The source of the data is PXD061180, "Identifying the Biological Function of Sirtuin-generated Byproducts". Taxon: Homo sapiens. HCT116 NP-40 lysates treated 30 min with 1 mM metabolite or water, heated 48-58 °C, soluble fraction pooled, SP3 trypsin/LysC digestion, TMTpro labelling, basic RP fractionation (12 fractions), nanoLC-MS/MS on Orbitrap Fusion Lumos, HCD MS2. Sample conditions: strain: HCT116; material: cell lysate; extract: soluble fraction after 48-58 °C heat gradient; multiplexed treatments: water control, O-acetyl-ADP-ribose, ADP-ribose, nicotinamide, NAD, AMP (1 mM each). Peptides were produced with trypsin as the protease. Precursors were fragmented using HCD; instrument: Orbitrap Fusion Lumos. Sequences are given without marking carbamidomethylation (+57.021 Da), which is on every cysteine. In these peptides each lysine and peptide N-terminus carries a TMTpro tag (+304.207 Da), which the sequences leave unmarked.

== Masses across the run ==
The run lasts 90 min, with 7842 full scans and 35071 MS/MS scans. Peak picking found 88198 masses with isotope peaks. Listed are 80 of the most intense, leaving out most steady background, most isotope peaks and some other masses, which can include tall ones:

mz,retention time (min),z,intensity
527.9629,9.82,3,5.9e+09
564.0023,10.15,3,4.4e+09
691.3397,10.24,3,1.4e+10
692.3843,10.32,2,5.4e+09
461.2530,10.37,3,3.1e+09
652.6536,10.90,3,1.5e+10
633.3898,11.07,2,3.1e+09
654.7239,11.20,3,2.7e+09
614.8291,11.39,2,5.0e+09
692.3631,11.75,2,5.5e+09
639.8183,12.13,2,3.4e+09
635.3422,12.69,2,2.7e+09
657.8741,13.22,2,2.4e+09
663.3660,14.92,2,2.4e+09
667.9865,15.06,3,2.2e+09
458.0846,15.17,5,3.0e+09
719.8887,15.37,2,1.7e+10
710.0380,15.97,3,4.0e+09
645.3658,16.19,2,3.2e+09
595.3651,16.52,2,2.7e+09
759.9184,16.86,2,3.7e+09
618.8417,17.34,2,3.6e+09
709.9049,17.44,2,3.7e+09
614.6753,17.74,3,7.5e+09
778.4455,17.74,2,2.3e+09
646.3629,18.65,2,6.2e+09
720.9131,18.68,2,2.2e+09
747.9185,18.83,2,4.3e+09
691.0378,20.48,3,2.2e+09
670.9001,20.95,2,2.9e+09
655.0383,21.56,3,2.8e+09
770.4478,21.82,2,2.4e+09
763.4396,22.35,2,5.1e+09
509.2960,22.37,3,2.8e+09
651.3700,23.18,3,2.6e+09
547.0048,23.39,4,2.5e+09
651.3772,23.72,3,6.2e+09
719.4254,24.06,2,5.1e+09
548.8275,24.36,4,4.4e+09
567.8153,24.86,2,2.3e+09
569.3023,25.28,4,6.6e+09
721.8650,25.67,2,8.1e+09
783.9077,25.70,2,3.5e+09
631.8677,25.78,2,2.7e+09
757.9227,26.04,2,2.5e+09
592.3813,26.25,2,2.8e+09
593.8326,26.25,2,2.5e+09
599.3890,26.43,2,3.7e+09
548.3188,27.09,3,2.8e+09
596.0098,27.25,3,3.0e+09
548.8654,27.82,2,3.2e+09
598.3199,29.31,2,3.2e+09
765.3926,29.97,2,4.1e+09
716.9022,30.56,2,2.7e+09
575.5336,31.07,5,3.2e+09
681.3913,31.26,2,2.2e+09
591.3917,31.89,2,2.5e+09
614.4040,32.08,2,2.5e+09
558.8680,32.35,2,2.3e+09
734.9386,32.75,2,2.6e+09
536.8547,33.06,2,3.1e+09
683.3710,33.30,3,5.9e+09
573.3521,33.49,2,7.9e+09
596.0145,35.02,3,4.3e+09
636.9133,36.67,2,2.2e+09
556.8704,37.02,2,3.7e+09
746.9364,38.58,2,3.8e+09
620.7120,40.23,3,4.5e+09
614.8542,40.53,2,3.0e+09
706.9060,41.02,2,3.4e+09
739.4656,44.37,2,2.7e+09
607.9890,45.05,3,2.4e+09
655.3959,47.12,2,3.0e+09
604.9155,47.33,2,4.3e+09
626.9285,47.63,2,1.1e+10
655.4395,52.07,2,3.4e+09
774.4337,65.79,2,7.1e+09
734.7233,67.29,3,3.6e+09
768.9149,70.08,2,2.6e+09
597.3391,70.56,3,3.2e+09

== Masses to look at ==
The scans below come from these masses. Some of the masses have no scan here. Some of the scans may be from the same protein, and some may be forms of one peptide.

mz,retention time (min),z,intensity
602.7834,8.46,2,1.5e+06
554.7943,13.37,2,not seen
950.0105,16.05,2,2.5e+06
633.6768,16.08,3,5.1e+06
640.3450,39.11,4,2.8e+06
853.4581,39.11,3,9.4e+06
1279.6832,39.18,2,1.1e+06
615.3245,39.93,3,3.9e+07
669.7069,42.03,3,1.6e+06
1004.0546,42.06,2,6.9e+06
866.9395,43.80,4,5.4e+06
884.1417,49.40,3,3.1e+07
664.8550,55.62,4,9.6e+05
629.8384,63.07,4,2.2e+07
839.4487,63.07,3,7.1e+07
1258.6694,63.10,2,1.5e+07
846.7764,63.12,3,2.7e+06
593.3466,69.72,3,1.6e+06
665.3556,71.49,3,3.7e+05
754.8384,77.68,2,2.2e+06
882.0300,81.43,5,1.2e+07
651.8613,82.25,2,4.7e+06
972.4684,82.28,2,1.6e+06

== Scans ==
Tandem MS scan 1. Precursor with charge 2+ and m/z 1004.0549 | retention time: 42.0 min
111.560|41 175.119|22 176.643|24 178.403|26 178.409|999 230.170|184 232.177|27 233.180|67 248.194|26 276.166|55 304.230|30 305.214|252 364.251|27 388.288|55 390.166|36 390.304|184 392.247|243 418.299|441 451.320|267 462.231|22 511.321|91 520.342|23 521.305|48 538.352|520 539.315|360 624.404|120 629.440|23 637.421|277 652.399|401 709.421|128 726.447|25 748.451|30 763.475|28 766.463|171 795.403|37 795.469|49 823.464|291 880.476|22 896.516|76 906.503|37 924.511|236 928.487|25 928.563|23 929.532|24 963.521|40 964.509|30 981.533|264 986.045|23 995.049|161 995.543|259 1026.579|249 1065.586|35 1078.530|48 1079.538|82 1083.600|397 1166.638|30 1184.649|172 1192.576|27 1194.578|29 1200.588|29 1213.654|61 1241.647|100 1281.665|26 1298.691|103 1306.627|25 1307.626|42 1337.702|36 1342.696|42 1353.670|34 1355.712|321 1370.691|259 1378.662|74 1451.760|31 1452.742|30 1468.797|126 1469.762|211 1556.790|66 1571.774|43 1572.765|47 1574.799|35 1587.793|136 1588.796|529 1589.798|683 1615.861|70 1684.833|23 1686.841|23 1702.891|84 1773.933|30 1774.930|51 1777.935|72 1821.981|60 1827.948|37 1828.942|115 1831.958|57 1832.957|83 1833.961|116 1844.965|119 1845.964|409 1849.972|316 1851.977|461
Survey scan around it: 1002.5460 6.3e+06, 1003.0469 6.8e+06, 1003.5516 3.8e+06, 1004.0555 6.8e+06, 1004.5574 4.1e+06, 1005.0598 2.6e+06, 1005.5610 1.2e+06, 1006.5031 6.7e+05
What each peak is: y1+ +K (451.320), y2+ +S (538.352), y3+ +V (637.421), y4+ +E (766.463), y5+ +Y (929.532), y6+ +P (1026.579), y7+ +G (1083.600), y8+ +T (1184.649), y9+ +N (1298.691), y10+ +G (1355.712), y11+ +I (1468.797), y12+ +F (1615.861), b1+ +S (392.247), b2+ +F (539.315), b3+ +I (652.399), b4+ +G (709.421), b5+ +N (823.464), b6+ +T (924.511), b7+ +G (981.533), b9+ +PY (1241.647), b10+ +E (1370.691), b11+ +V (1469.762), b12+ +S (1556.790), y2-H2O+ (520.342), y4-H2O+ (748.451), y7-H2O+ (1065.586), y8-H2O+ (1166.638), y9-NH3+ (1281.665), y10-H2O+ (1337.702), b2-H2O+ (521.305), b6-H2O+ (906.503), b7-H2O+ (963.521), b7-NH3+ (964.509), b10-NH3+ (1353.670), b11-H2O+ (1451.760), b11-NH3+ (1452.742), a1+ (364.251), a2+ (511.321), a3+ (624.404), a5+ (795.469), a6+ (896.516), a9+ (1213.654), a10+ (1342.696), prec-H2O++ (995.049), prec-NH3++ (995.543), int. PYE (390.166), cleaved tag (305.214)
Peptide: SFIGNTGPYEVSK 0.99
Protein: Translin-associated protein X (TSNAX, Q99598)

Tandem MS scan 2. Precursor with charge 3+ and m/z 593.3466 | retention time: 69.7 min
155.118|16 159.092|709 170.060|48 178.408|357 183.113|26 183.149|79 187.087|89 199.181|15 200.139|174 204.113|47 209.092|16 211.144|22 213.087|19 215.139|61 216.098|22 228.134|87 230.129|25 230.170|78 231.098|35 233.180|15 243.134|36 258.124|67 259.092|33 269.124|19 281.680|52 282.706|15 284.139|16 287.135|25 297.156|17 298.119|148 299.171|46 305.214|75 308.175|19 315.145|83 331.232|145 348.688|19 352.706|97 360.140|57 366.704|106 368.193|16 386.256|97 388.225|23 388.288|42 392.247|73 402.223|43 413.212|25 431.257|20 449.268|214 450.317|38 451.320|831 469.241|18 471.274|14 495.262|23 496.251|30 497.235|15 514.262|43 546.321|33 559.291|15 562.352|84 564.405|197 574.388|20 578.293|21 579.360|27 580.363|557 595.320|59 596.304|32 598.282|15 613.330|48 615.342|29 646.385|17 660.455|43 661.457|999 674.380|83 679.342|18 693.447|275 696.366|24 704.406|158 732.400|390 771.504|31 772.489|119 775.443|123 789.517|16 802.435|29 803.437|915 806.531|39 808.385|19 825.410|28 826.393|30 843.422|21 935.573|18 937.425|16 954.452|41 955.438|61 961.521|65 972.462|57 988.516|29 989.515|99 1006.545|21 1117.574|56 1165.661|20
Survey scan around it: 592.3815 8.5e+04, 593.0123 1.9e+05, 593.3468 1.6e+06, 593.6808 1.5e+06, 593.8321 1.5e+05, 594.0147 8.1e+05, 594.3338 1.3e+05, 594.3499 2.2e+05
What each peak is: y1+ +K (451.320), y2+ +L (564.405), y2++ (282.706), y3+ +P (661.457), y3++ (331.232), y4+ +Q (789.517), b1+ +S (392.247), b2+ +G (449.268), b3+ +P (546.321), b4+ +W (732.400), b5+ +A (803.437), b6+ +W (989.515), b7+ +Q (1117.574), y4-H2O+ (771.504), y4-NH3+ (772.489), b2-H2O+ (431.257), a4+ (704.406), a5+ (775.443), a6+ (961.521), int. PL-CO (183.149), int. PL (211.144), int. WA-CO (230.129), int. WA (258.124), int. PW (284.139), int. WQ (315.145), immonium W (159.092), cleaved tag (305.214)
Peptide: SGPWAWQPLK 0.99
Protein: F-box only protein 42 (FBXO42, Q6P3S6)

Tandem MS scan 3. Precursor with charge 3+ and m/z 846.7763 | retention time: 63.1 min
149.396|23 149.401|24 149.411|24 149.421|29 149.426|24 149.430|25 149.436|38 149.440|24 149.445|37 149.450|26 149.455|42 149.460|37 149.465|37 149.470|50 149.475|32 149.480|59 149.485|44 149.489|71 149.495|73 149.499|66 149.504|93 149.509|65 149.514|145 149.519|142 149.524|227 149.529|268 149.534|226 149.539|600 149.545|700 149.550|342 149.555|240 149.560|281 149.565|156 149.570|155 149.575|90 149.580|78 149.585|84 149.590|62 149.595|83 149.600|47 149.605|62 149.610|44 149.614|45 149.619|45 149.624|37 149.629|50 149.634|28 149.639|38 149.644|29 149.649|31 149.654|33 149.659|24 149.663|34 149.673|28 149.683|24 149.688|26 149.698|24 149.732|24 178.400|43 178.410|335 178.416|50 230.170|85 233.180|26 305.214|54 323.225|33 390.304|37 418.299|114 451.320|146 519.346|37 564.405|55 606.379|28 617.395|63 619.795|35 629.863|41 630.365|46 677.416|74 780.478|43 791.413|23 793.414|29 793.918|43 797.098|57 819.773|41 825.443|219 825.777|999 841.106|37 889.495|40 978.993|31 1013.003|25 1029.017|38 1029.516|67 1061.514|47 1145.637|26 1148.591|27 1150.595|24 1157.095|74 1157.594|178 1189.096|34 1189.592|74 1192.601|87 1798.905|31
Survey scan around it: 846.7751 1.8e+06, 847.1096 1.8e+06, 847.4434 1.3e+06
What each peak is: y1+ +K (451.320), y2+ +I (564.405), y4+ +SE (780.478), y7+ +LTE[Cation:Na] (1145.637), y8++ +I (629.863), b1+ +I (418.299), b2+ +T (519.346), b3+ +S (606.379), b4+ +A (677.416), b6+ +PD (889.495), a1+ (390.304), prec-CH4SO+++ (825.443), prec-NH3+++ (841.106), cleaved tag (305.214), y8++ M+1 (630.365)
Peptide: ITSAPDM[Oxidation]EDILTESEIK + a sodium ion in place of a proton (+21.982 Da) (site open) 0.40
Protein: Translin-associated protein X (TSNAX, Q99598), if the peptide is right

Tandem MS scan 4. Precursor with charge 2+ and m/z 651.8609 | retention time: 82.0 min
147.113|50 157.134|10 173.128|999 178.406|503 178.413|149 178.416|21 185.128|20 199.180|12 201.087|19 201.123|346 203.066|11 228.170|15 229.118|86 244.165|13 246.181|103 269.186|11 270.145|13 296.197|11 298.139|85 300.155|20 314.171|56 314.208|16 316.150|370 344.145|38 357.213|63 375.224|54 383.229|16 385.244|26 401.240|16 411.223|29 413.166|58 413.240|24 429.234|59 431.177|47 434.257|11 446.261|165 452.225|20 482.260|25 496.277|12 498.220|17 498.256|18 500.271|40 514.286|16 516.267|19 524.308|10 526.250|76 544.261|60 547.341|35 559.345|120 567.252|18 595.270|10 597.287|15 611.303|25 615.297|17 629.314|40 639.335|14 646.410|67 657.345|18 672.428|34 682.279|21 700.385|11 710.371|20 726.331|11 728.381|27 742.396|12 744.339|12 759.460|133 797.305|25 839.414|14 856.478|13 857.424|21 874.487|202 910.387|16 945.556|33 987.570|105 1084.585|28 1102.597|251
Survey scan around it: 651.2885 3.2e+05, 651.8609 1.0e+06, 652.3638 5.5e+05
What each peak is: nothing assigned
Peptide: no peptide assigned

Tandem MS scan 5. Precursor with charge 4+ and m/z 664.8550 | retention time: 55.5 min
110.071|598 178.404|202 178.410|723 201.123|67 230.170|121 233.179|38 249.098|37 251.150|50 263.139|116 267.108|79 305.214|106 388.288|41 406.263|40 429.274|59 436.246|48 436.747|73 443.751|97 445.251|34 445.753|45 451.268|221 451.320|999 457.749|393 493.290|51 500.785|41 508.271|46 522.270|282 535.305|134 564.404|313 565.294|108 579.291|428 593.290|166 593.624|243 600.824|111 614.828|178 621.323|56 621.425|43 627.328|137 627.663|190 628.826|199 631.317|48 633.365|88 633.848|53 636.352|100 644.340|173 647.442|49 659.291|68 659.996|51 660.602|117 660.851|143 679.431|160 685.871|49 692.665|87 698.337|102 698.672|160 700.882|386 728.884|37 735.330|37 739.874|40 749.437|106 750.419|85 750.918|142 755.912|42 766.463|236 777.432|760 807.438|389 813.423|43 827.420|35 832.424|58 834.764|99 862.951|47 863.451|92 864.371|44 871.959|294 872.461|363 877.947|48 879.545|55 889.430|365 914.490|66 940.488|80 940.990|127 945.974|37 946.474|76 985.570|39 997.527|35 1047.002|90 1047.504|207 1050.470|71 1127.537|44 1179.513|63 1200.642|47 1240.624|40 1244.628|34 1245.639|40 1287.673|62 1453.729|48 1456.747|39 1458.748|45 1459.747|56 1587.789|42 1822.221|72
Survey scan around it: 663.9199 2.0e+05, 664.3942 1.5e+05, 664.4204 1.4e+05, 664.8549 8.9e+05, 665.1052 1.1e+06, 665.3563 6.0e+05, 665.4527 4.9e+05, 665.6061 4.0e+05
What each peak is: y1+ +K (451.320), y2+ +I (564.404), y3+ +D (679.431), y4+ +S (766.463), y5+ +L (879.545), y8+ +PSD[Cation:Na] (1200.642), y8++ (600.824), y9+ +S (1287.673), y9++ (644.340), y10++ +I (700.882), y11++ +V (750.419), y12++ +N (807.438), y13++ +E (871.959), y14++ +H (940.488), y14+++ (627.328), b1+ +T (406.263), b2+ +E (535.305), b4+ +EI (777.432), b5+ +H (914.490), b5++ (457.749), b6++ +E (522.270), b7++ +N (579.291), b8++ +V (628.826), b10+ +IS (1456.747), b10++ (728.884), b13++ +PSD[Cation:Na] (889.430), b14++ +L (945.974), b16++ +SD (1047.002), y4-NH3+ (749.437), y13-H2O++ (862.951), y13-NH3++ (863.451), a3+ (636.352), prec-NH3++++ (660.602), int. IS (201.123), int. HE-H2O (249.098), int. IH (251.150), int. HE (267.108), immonium H (110.071), cleaved tag (305.214), y14+++ M+1 (627.663), prec-NH3++++ M+1 (660.851), y11++ M+1 (750.918), y13++ M+1 (872.461), y14++ M+1 (940.990), b14++ M+1 (946.474), b16++ M+1 (1047.504)
Peptide: TEEIHENVISPSDLSDIK, carrying a sodium ion in place of a proton (+21.982 Da) at an undetermined site 0.90
Protein: Alpha-2-macroglobulin receptor-associated protein (LRPAP1, P30533)

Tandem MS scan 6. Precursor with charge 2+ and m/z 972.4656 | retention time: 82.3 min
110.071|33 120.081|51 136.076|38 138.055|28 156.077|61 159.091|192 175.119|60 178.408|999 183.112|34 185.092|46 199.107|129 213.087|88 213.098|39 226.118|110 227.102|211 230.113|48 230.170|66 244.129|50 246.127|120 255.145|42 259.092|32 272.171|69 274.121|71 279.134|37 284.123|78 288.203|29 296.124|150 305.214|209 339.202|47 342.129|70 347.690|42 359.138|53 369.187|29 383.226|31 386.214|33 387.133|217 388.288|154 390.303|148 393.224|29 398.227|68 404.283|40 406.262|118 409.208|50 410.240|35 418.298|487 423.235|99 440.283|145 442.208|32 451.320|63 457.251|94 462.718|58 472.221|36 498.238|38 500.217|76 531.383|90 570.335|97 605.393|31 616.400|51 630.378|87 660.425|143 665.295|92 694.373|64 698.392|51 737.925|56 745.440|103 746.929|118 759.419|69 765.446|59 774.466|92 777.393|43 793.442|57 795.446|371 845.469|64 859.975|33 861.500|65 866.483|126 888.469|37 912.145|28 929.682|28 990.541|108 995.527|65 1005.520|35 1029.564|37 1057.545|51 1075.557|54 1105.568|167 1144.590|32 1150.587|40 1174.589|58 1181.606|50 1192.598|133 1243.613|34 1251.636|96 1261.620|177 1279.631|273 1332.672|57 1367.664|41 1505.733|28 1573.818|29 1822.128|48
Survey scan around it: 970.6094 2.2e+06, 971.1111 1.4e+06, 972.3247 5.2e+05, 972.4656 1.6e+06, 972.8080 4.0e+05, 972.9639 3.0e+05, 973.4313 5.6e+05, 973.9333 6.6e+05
What each peak is: y5+ (665.295), b1+ +I (418.298), b2+ +L (531.383), b3+ +E (660.425), b4+ +N (774.466), b5+ +S (861.500), b6+ +E (990.541), b7+ +D (1105.568), b8+ +S (1192.598), b9+ +S (1279.631), b11+ +PE (1505.733), b8-H2O+ (1174.589), b9-H2O+ (1261.620), a1+ (390.303), a9+ (1251.636), int. PEC (387.133), int. PECL (500.217), immonium F (120.081), cleaved tag (305.214)
Peptide: ILENSEDSSPECLF 0.99
Protein: Lymphoid-specific helicase (HELLS, Q9NRZ9)

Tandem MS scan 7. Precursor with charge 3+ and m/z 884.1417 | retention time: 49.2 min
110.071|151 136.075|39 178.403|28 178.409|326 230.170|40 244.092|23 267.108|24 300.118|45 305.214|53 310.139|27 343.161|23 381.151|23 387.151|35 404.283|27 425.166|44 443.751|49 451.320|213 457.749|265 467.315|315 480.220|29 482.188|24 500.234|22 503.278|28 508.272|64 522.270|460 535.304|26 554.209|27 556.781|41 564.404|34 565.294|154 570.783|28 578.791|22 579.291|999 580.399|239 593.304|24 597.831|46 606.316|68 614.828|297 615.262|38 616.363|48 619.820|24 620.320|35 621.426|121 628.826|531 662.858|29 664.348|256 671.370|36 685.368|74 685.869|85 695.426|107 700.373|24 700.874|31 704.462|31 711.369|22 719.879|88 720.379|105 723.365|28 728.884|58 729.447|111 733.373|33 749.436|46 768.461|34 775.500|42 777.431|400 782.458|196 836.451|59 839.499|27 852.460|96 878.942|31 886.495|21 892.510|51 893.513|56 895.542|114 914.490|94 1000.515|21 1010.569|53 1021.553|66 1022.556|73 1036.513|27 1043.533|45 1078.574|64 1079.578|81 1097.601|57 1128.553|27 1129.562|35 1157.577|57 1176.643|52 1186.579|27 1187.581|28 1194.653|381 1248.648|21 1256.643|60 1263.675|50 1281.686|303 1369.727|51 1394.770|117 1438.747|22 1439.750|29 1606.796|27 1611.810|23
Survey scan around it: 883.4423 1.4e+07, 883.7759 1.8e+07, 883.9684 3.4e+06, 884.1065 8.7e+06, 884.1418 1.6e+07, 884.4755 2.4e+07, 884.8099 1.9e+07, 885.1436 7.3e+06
What each peak is: nothing assigned
Peptide: none found

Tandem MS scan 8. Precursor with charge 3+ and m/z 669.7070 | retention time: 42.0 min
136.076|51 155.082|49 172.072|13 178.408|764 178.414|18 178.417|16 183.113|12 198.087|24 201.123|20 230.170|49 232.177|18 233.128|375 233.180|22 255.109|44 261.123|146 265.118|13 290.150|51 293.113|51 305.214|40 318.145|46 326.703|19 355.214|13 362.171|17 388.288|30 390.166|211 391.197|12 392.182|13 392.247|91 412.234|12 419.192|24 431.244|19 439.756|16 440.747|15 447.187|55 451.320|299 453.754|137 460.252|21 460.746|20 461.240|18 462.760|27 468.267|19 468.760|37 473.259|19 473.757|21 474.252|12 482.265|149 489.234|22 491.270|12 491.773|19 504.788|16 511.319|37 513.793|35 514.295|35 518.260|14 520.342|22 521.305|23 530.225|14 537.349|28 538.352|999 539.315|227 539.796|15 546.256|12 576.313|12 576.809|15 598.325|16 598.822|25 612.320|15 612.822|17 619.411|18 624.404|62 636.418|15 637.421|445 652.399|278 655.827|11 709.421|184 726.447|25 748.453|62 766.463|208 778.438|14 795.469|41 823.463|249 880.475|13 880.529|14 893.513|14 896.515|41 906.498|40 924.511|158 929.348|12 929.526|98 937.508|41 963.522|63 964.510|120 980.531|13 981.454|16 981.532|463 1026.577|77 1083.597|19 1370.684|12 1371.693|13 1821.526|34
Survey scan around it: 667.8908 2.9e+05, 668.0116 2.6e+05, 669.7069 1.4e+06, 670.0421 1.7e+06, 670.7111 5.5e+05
Same neutral mass as scan 1, in a different charge state and at about the same time. Shared peaks include that scan's b10+, y1+, y2+, y3+, y4+, y5+, y6+ and y7+.
What each peak is: y1+ +K (451.320), y2+ +S (538.352), y3+ +V (637.421), y4+ +E (766.463), y5+ +Y (929.526), y6+ +P (1026.577), y6++ (513.793), y7+ +G (1083.597), b1+ +S (392.247), b2+ +F (539.315), b3+ +I (652.399), b4+ +G (709.421), b5+ +N (823.463), b6+ +T (924.511), b7+ +G (981.532), b10+ +PYE (1370.684), y2-H2O+ (520.342), y3-H2O+ (619.411), y4-H2O+ (748.453), y6-H2O++ (504.788), b2-H2O+ (521.305), b6-H2O+ (906.498), b7-H2O+ (963.522), b7-NH3+ (964.510), a2+ (511.319), a3+ (624.404), a5+ (795.469), a6+ (896.515), int. GP (155.082), int. GN (172.072), int. PY-CO (233.128), int. PY (261.123), int. YE-CO (265.118), int. YE (293.113), int. GPY (318.145), int. PYE (390.166), int. YEV (392.182), int. TGPY (419.192), int. GPYE (447.187), int. PYEV (489.234), immonium Y (136.076), cleaved tag (305.214), y6++ M+1 (514.295), b10+ M+1 (1371.693)
Peptide: SFIGNTGPYEVSK 0.99
Protein: Translin-associated protein X (TSNAX, Q99598)

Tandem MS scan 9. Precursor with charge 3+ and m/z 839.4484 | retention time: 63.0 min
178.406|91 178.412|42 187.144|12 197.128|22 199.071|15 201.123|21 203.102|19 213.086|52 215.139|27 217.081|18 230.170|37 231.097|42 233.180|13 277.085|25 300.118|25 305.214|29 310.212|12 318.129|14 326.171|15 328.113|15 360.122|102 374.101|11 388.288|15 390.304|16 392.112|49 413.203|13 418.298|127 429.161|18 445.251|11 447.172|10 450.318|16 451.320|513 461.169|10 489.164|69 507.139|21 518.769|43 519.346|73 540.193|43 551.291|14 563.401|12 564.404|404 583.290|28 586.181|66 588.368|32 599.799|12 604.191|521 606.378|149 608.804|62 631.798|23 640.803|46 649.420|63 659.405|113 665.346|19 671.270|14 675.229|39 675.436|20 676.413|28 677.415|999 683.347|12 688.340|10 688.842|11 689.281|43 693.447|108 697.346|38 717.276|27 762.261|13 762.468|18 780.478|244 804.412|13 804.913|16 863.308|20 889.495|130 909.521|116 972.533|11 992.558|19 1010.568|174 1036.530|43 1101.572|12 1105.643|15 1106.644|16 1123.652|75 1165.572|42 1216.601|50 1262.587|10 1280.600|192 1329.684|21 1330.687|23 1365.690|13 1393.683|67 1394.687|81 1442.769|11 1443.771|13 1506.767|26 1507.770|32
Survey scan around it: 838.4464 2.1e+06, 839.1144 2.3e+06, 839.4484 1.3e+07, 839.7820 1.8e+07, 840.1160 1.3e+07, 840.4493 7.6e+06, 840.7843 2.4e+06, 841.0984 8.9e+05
What each peak is: y1+ +K (451.320), y2+ +I (564.404), y3+ +E (693.447), y4+ +S (780.478), y5+ +E (909.521), y6+ +T (1010.568), y7+ +L (1123.652), b1+ +I (418.298), b2+ +T (519.346), b3+ +S (606.378), b4+ +A (677.415), b6+ +PD (889.495), b7+ +M[Oxidation] (1036.530), b8+ +E (1165.572), b9+ +D (1280.600), b10+ +I (1393.683), b11+ +L (1506.767), y3-H2O+ (675.436), y3-NH3+ (676.413), y4-H2O+ (762.468), y6-H2O+ (992.558), y7-H2O+ (1105.643), b3-H2O+ (588.368), b4-H2O+ (659.405), b7-CH4SO+ (972.533), b8-CH4SO+ (1101.572), b9-CH4SO+ (1216.601), b9-H2O+ (1262.587), b10-CH4SO+ (1329.684), b11-CH4SO+ (1442.769), a1+ (390.304), a4+ (649.420), a10+ (1365.690), int. LT-CO (187.144), int. LT-H2O (197.128), int. ES-H2O (199.071), int. TE-CO (203.102), int. PD (213.086), int. LT (215.139), int. ES (217.081), int. TE (231.097), int. M[Oxidation]E (277.085), int. TES-H2O (300.118), int. TES (318.129), int. PDM[Oxidation] (360.122), int. DM[Oxidation]E-H2O (374.101), int. DM[Oxidation]E (392.112), int. TESE (447.172), int. PDM[Oxidation]E (489.164), int. DM[Oxidation]ED (507.139), int. PDM[Oxidation]ED (604.191), int. PDM[Oxidation]EDI (717.276), cleaved tag (305.214), y7-H2O+ M+1 (1106.644), b10-CH4SO+ M+1 (1330.687), b10+ M+1 (1394.687), b11-CH4SO+ M+1 (1443.771), b11+ M+1 (1507.770)
Peptide: ITSAPDM[Oxidation]EDILTESEIK 0.99
Protein: Translin-associated protein X (TSNAX, Q99598)

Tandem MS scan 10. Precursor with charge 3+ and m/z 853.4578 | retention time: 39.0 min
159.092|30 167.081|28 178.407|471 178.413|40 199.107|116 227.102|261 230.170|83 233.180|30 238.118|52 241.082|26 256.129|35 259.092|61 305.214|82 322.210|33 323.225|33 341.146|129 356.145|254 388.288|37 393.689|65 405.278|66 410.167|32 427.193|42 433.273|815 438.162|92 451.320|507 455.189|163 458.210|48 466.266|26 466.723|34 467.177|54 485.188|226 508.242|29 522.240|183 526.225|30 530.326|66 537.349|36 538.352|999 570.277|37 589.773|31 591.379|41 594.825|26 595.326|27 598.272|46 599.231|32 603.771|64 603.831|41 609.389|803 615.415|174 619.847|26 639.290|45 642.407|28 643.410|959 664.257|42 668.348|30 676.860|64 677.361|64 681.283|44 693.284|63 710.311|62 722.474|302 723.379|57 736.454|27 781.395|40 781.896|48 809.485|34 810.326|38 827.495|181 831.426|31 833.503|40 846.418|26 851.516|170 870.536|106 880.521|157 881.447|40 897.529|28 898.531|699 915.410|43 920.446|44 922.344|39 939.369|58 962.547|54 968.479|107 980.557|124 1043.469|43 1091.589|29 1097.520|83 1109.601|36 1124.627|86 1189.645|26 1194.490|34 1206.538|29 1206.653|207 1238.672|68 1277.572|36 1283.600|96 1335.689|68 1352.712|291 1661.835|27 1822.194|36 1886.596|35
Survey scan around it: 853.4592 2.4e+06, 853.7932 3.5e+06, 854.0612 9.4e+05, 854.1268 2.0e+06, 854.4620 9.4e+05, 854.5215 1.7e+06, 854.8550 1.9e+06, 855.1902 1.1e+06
What each peak is: y1+ +K (451.320), y2+ +S (538.352), y3+ +A (609.389), y4+ +L (722.474), y5+ +E (851.516), y6+ +E (980.557), y7+ +E (1109.601), y8+ +P (1206.653), y8++ (603.831), b1+ +Q (433.273), b2+ +P (530.326), b3+ +L (643.410), b5+ +PS (827.495), b6+ +A (898.531), b8+ +PE (1124.627), b9+ +N (1238.672), b10+ +N (1352.712), y3-H2O+ (591.379), y5-H2O+ (833.503), y6-H2O+ (962.547), y7-H2O+ (1091.589), y8-H2O++ (594.825), b5-H2O+ (809.485), b6-H2O+ (880.521), b10-NH3+ (1335.689), a1+ (405.278), a3+ (615.415), a6+ (870.536), int. PE-CO (199.107), int. PE (227.102), int. PSA-H2O (238.118), int. EE-H2O (241.082), int. PSA (256.129), int. EE (259.092), int. PEN (341.146), int. PEE (356.145), int. PENN (455.189), int. PLPSA (466.266), int. PEEE (485.188), int. PEEEL (598.272), int. PENNPE (681.283), cleaved tag (305.214), y8-H2O++ M+1 (595.326)
Peptide: QPLPSAPENNPEEELASK 0.99
Protein: Aurora kinase A (AURKA, O14965)

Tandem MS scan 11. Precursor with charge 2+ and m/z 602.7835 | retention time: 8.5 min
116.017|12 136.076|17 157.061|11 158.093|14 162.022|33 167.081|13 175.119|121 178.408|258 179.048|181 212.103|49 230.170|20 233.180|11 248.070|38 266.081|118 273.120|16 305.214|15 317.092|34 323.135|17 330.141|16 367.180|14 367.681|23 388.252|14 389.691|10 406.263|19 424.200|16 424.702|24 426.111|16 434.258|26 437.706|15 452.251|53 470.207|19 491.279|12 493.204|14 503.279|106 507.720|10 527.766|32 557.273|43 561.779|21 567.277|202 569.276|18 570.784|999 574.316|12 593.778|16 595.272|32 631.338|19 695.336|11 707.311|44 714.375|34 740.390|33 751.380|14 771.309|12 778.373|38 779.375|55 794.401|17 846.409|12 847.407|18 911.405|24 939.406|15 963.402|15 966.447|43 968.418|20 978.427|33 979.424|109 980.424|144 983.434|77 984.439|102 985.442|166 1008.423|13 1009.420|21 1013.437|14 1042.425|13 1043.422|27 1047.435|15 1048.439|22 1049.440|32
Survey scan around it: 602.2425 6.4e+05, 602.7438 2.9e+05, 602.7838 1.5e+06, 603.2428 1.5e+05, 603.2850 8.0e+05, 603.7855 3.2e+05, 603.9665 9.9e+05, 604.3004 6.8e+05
What each peak is: y1+ +R (175.119), y7+ (771.309), b1+ +E (434.258), b2+ +G (491.279), b4+ +M[Oxidation]G (695.336), y1-NH3+ (158.093), y2-NH3+ (273.120), y3-NH3+ (330.141), y4-NH3+ (493.204), y7-CH4SO+ (707.311), b3-CH4SO+ (574.316), b4-CH4SO+ (631.338), b5-CH4SO+ (794.401), b7-CH4SO+ (966.447), a1+ (406.263), prec-CH4SO++ (570.784), prec-H2O++ (593.778), immonium Y (136.076), cleaved tag (305.214)
Peptide: EGM[Oxidation]GYGDR 0.90
Protein: Serine/threonine-protein kinase N2 (PKN2, Q16513) (or a close relative)

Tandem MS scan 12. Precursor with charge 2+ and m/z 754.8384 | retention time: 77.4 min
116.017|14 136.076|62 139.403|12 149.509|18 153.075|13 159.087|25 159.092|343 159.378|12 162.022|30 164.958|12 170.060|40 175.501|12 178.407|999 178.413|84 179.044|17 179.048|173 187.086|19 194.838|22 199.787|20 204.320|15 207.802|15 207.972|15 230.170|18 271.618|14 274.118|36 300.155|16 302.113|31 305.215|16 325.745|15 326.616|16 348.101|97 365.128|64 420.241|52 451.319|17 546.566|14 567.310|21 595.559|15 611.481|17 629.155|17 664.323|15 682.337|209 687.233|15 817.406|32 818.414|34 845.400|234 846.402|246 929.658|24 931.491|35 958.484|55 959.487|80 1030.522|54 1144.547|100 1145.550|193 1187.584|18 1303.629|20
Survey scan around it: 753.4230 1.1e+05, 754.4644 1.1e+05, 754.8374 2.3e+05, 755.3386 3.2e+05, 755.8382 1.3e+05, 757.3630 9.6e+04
What each peak is: y1+ +C (179.048), y2+ +W (365.128), b1+ +D (420.241), b2+ +F (567.310), b3+ +D (682.337), b4+ +Y (845.400), b5+ +I (958.484), b7+ +AD (1144.547), b3-H2O+ (664.323), a4+ (817.406), int. IAD (300.155), immonium Y (136.076), immonium W (159.092), cleaved tag (305.215), a4+ M+1 (818.414), b4+ M+1 (846.402)
Peptide: DFDYIADWC 0.99
Protein: Serine/threonine-protein kinase N2 (PKN2, Q16513)

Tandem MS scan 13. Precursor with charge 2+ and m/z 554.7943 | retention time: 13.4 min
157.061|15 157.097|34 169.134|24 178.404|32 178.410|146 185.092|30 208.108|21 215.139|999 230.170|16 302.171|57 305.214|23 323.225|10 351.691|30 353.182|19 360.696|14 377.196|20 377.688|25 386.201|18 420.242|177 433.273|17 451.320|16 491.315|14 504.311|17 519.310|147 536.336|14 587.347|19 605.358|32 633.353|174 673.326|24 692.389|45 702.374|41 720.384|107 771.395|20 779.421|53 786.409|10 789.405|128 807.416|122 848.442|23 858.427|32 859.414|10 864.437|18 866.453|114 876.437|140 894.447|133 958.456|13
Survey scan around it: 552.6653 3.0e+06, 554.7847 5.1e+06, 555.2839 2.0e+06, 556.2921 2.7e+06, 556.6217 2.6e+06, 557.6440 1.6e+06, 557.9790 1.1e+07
What each peak is: y2+ +PV (215.139), y3+ +S (302.171), b1+ +D (420.242), b2+ +V (519.310), b3+ +N (633.353), b4+ +S (720.384), b5+ +S (807.416), b6+ +S (894.447), b4-H2O+ (702.374), b5-H2O+ (789.405), b6-H2O+ (876.437), a2+ (491.315), a3+ (605.358), a4+ (692.389), a5+ (779.421), a6+ (866.453), int. SP-CO (157.097), int. SP (185.092), cleaved tag (305.214)
Peptide: DVNSSSPV 0.99
Protein: Translin-associated protein X (TSNAX, Q99598)

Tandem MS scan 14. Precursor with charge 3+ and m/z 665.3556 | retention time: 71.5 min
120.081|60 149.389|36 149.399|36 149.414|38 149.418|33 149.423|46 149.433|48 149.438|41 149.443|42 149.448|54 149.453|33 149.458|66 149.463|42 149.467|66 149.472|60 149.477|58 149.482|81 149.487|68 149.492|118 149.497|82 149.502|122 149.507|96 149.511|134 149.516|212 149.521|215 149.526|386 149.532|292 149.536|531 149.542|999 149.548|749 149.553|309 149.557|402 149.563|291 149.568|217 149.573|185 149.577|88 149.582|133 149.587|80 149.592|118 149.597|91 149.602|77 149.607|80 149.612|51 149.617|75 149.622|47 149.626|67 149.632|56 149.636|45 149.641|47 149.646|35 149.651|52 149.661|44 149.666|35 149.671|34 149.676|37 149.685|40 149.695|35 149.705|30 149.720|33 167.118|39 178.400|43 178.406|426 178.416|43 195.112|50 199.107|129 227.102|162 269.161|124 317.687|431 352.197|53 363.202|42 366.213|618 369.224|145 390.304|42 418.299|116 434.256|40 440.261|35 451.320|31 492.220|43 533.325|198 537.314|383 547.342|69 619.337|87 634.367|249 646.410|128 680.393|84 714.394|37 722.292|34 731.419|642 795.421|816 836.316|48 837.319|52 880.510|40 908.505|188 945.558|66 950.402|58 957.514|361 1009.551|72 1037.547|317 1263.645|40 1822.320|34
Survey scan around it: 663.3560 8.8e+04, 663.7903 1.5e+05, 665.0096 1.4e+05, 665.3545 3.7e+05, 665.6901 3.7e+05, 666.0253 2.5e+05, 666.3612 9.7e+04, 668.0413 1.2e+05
What each peak is: y3+ +PPR (369.224), y4+ +A (440.261), y5+ +P (537.314), y5++ (269.161), y6+ +P (634.367), y6++ (317.687), y7+ +P (731.419), y7++ (366.213), y9+ +PE (957.514), b1+ +L (418.299), b2+ +D (533.325), b3+ +F (680.393), b4+ +D (795.421), b5+ +L (908.505), b6+ +E (1037.547), b8+ +PE (1263.645), y3-NH3+ (352.197), y7-NH3+ (714.394), a1+ (390.304), a5+ (880.510), a6+ (1009.551), int. PPPA (363.202), immonium F (120.081)
Peptide: LDFDLEPEPPPAPPR 0.99
Protein: Serine/threonine-protein kinase N2 (PKN2, Q16513)

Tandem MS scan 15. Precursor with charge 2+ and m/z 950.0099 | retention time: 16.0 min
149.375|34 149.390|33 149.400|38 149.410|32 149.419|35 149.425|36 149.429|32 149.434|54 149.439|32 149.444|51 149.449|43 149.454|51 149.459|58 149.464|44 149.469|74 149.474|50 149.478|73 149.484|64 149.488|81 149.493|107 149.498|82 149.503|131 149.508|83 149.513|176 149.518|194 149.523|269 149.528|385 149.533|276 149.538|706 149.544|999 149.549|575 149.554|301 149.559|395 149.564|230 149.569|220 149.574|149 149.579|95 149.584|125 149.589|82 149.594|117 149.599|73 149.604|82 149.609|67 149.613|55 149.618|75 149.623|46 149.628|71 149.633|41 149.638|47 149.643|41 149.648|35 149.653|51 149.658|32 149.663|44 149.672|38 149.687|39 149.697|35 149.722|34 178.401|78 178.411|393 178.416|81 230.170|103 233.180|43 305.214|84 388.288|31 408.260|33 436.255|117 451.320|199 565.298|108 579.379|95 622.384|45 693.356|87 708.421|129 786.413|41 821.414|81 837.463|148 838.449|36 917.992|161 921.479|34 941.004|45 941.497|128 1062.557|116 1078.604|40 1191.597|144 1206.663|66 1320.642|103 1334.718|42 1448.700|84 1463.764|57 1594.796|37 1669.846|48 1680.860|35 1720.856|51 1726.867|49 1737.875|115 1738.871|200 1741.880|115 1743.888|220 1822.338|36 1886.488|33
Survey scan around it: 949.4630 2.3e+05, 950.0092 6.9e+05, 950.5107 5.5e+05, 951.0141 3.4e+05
What each peak is: y1+ +K (451.320), y2+ +Q (579.379), y3+ +E (708.421), y4+ +E (837.463), y6+ +QL (1078.604), y7+ +Q (1206.663), y8+ +Q (1334.718), y9+ +E (1463.764), b1+ +M (436.255), b2+ +E (565.298), b3+ +Q (693.356), b4+ +Q (821.414), b6+ +QL (1062.557), b7+ +E (1191.597), b8+ +E (1320.642), b9+ +Q (1448.700), a1+ (408.260), prec-H2O++ (941.004), prec-NH3++ (941.497), cleaved tag (305.214)
Peptide: MEQQQLEEQK 0.99
Protein: Lymphoid-specific helicase (HELLS, Q9NRZ9)

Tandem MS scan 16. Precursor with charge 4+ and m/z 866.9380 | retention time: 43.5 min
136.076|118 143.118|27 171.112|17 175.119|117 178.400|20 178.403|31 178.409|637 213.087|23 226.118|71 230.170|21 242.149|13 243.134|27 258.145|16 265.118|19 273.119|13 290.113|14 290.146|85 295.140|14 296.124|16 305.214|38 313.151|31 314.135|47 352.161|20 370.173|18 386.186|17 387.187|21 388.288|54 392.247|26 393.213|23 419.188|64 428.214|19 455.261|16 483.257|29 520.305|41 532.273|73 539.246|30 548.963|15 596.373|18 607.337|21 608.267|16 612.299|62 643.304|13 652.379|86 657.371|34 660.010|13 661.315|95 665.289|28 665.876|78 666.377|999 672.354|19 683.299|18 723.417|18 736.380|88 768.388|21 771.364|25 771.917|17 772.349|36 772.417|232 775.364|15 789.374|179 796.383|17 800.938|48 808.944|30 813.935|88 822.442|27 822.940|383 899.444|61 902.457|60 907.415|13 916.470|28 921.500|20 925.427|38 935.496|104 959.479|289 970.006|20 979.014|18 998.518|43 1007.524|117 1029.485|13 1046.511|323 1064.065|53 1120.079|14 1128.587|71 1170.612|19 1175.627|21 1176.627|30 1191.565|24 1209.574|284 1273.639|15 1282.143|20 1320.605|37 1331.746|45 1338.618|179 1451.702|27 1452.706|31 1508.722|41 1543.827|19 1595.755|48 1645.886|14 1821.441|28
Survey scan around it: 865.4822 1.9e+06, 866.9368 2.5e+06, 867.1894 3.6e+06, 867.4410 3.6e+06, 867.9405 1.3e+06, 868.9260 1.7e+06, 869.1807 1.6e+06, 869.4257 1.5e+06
What each peak is: y1+ +R (175.119), y2+ +D (290.146), y3+ +E (419.188), y4+ +L (532.273), y5+ +E (661.315), y6+ +Q (789.374), y7+ +I (902.457), y8+ +G (959.479), y9+ +S (1046.511), y10+ +Y (1209.574), y11+ +E (1338.618), y12+ +L (1451.702), y13+ +G (1508.722), y14+ +S (1595.755), b1+ +S (392.247), b2+ +Q (520.305), b3+ +S (607.337), b4+ +E (736.380), b5+ +Y (899.444), b6+ +K (1331.746), b6++ (666.377), b8+ +PD (1543.827), b8++ (772.417), b9++ +T (822.940), b11++ +PQ (935.496), b12++ +S (979.014), b13++ +G (1007.524), b14++ +L (1064.065), b15++ +E (1128.587), b18++ +YSG (1282.143), y2-NH3+ (273.119), y5-H2O+ (643.304), y6-H2O+ (771.364), y6-NH3+ (772.349), y6-H2O++ (386.186), y9-NH3+ (1029.485), y10-H2O+ (1191.565), y11-H2O+ (1320.605), b6-H2O++ (657.371), b9-H2O++ (813.935), b12-H2O++ (970.006), b13-H2O++ (998.518), b15-NH3++ (1120.079), b18-NH3++ (1273.639), int. GL-CO (143.118), int. GL (171.112), int. PD (213.087), int. PQ (226.118), int. IQ (242.149), int. LE (243.134), int. SGL (258.145), int. PQS-H2O (295.140), int. PDT-H2O (296.124), int. PQS (313.151), int. PDT (314.135), int. PQSG (370.173), int. SGLE (387.187), int. GIQE (428.214), int. PQSGL (483.257), int. PDTPQ (539.246), int. YK (596.373), int. PQSGLE (612.299), immonium Y (136.076), cleaved tag (305.214), y12+ M+1 (1452.706)
Peptide: SQSEYKPDTPQSGLEYSGIQELEDR 0.99
Protein: Serine/threonine-protein kinase N2 (PKN2, Q16513)

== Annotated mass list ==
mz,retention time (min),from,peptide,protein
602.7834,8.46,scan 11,EGM[Oxidation]GYGDR,PKN2 (or a close relative)
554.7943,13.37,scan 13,DVNSSSPV,TSNAX
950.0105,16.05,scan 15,MEQQQLEEQK,HELLS
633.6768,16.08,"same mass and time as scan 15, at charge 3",MEQQQLEEQK,HELLS
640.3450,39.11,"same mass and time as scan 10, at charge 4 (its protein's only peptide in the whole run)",QPLPSAPENNPEEELASK,AURKA (rests on one peptide)
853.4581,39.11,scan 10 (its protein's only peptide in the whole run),QPLPSAPENNPEEELASK,AURKA (rests on one peptide)
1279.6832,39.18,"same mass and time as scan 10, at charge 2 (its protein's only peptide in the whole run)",QPLPSAPENNPEEELASK,AURKA (rests on one peptide)
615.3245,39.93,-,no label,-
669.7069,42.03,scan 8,SFIGNTGPYEVSK,TSNAX
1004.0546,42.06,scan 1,SFIGNTGPYEVSK,TSNAX
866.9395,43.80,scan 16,SQSEYKPDTPQSGLEYSGIQELEDR,PKN2
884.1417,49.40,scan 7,no label,-
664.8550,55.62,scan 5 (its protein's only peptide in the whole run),TEEIHENVISPSDLSDIK with a sodium ion in place of a proton (+21.982 Da) (unlocalised),LRPAP1 (rests on one peptide)
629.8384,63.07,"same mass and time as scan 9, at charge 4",ITSAPDM[Oxidation]EDILTESEIK,TSNAX
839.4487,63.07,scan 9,ITSAPDM[Oxidation]EDILTESEIK,TSNAX
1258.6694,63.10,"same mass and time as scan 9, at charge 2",ITSAPDM[Oxidation]EDILTESEIK,TSNAX
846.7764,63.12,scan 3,ITSAPDM[Oxidation]EDILTESEIK with a sodium ion in place of a proton (+21.982 Da) (unlocalised) (only a guess),"TSNAX, if the peptide is right"
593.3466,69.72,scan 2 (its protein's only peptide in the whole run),SGPWAWQPLK,FBXO42 (rests on one peptide)
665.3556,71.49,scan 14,LDFDLEPEPPPAPPR,PKN2
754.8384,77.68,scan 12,DFDYIADWC,PKN2
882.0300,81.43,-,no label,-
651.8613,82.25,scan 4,no label,-
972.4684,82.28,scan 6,ILENSEDSSPECLF,HELLS

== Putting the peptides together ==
- Scans 1, 8, 9 and 13: 3 peptides of Translin-associated protein X (TSNAX, Q99598). These scans cover residues 28-35, 77-93 and 229-241 of its 290 residues. Scan 3 may belong here too.
- Scans 6 and 15: 2 peptides of Lymphoid-specific helicase (HELLS, Q9NRZ9). These scans cover residues 86-95 and 825-838 of its 838 residues.
- Scans 11, 12, 14 and 16: 4 peptides of Serine/threonine-protein kinase N2 (PKN2, Q16513). These scans cover residues 566-580, 620-644, 806-813 and 976-984 of its 984 residues. 1 of the peptides could also come from a close relative.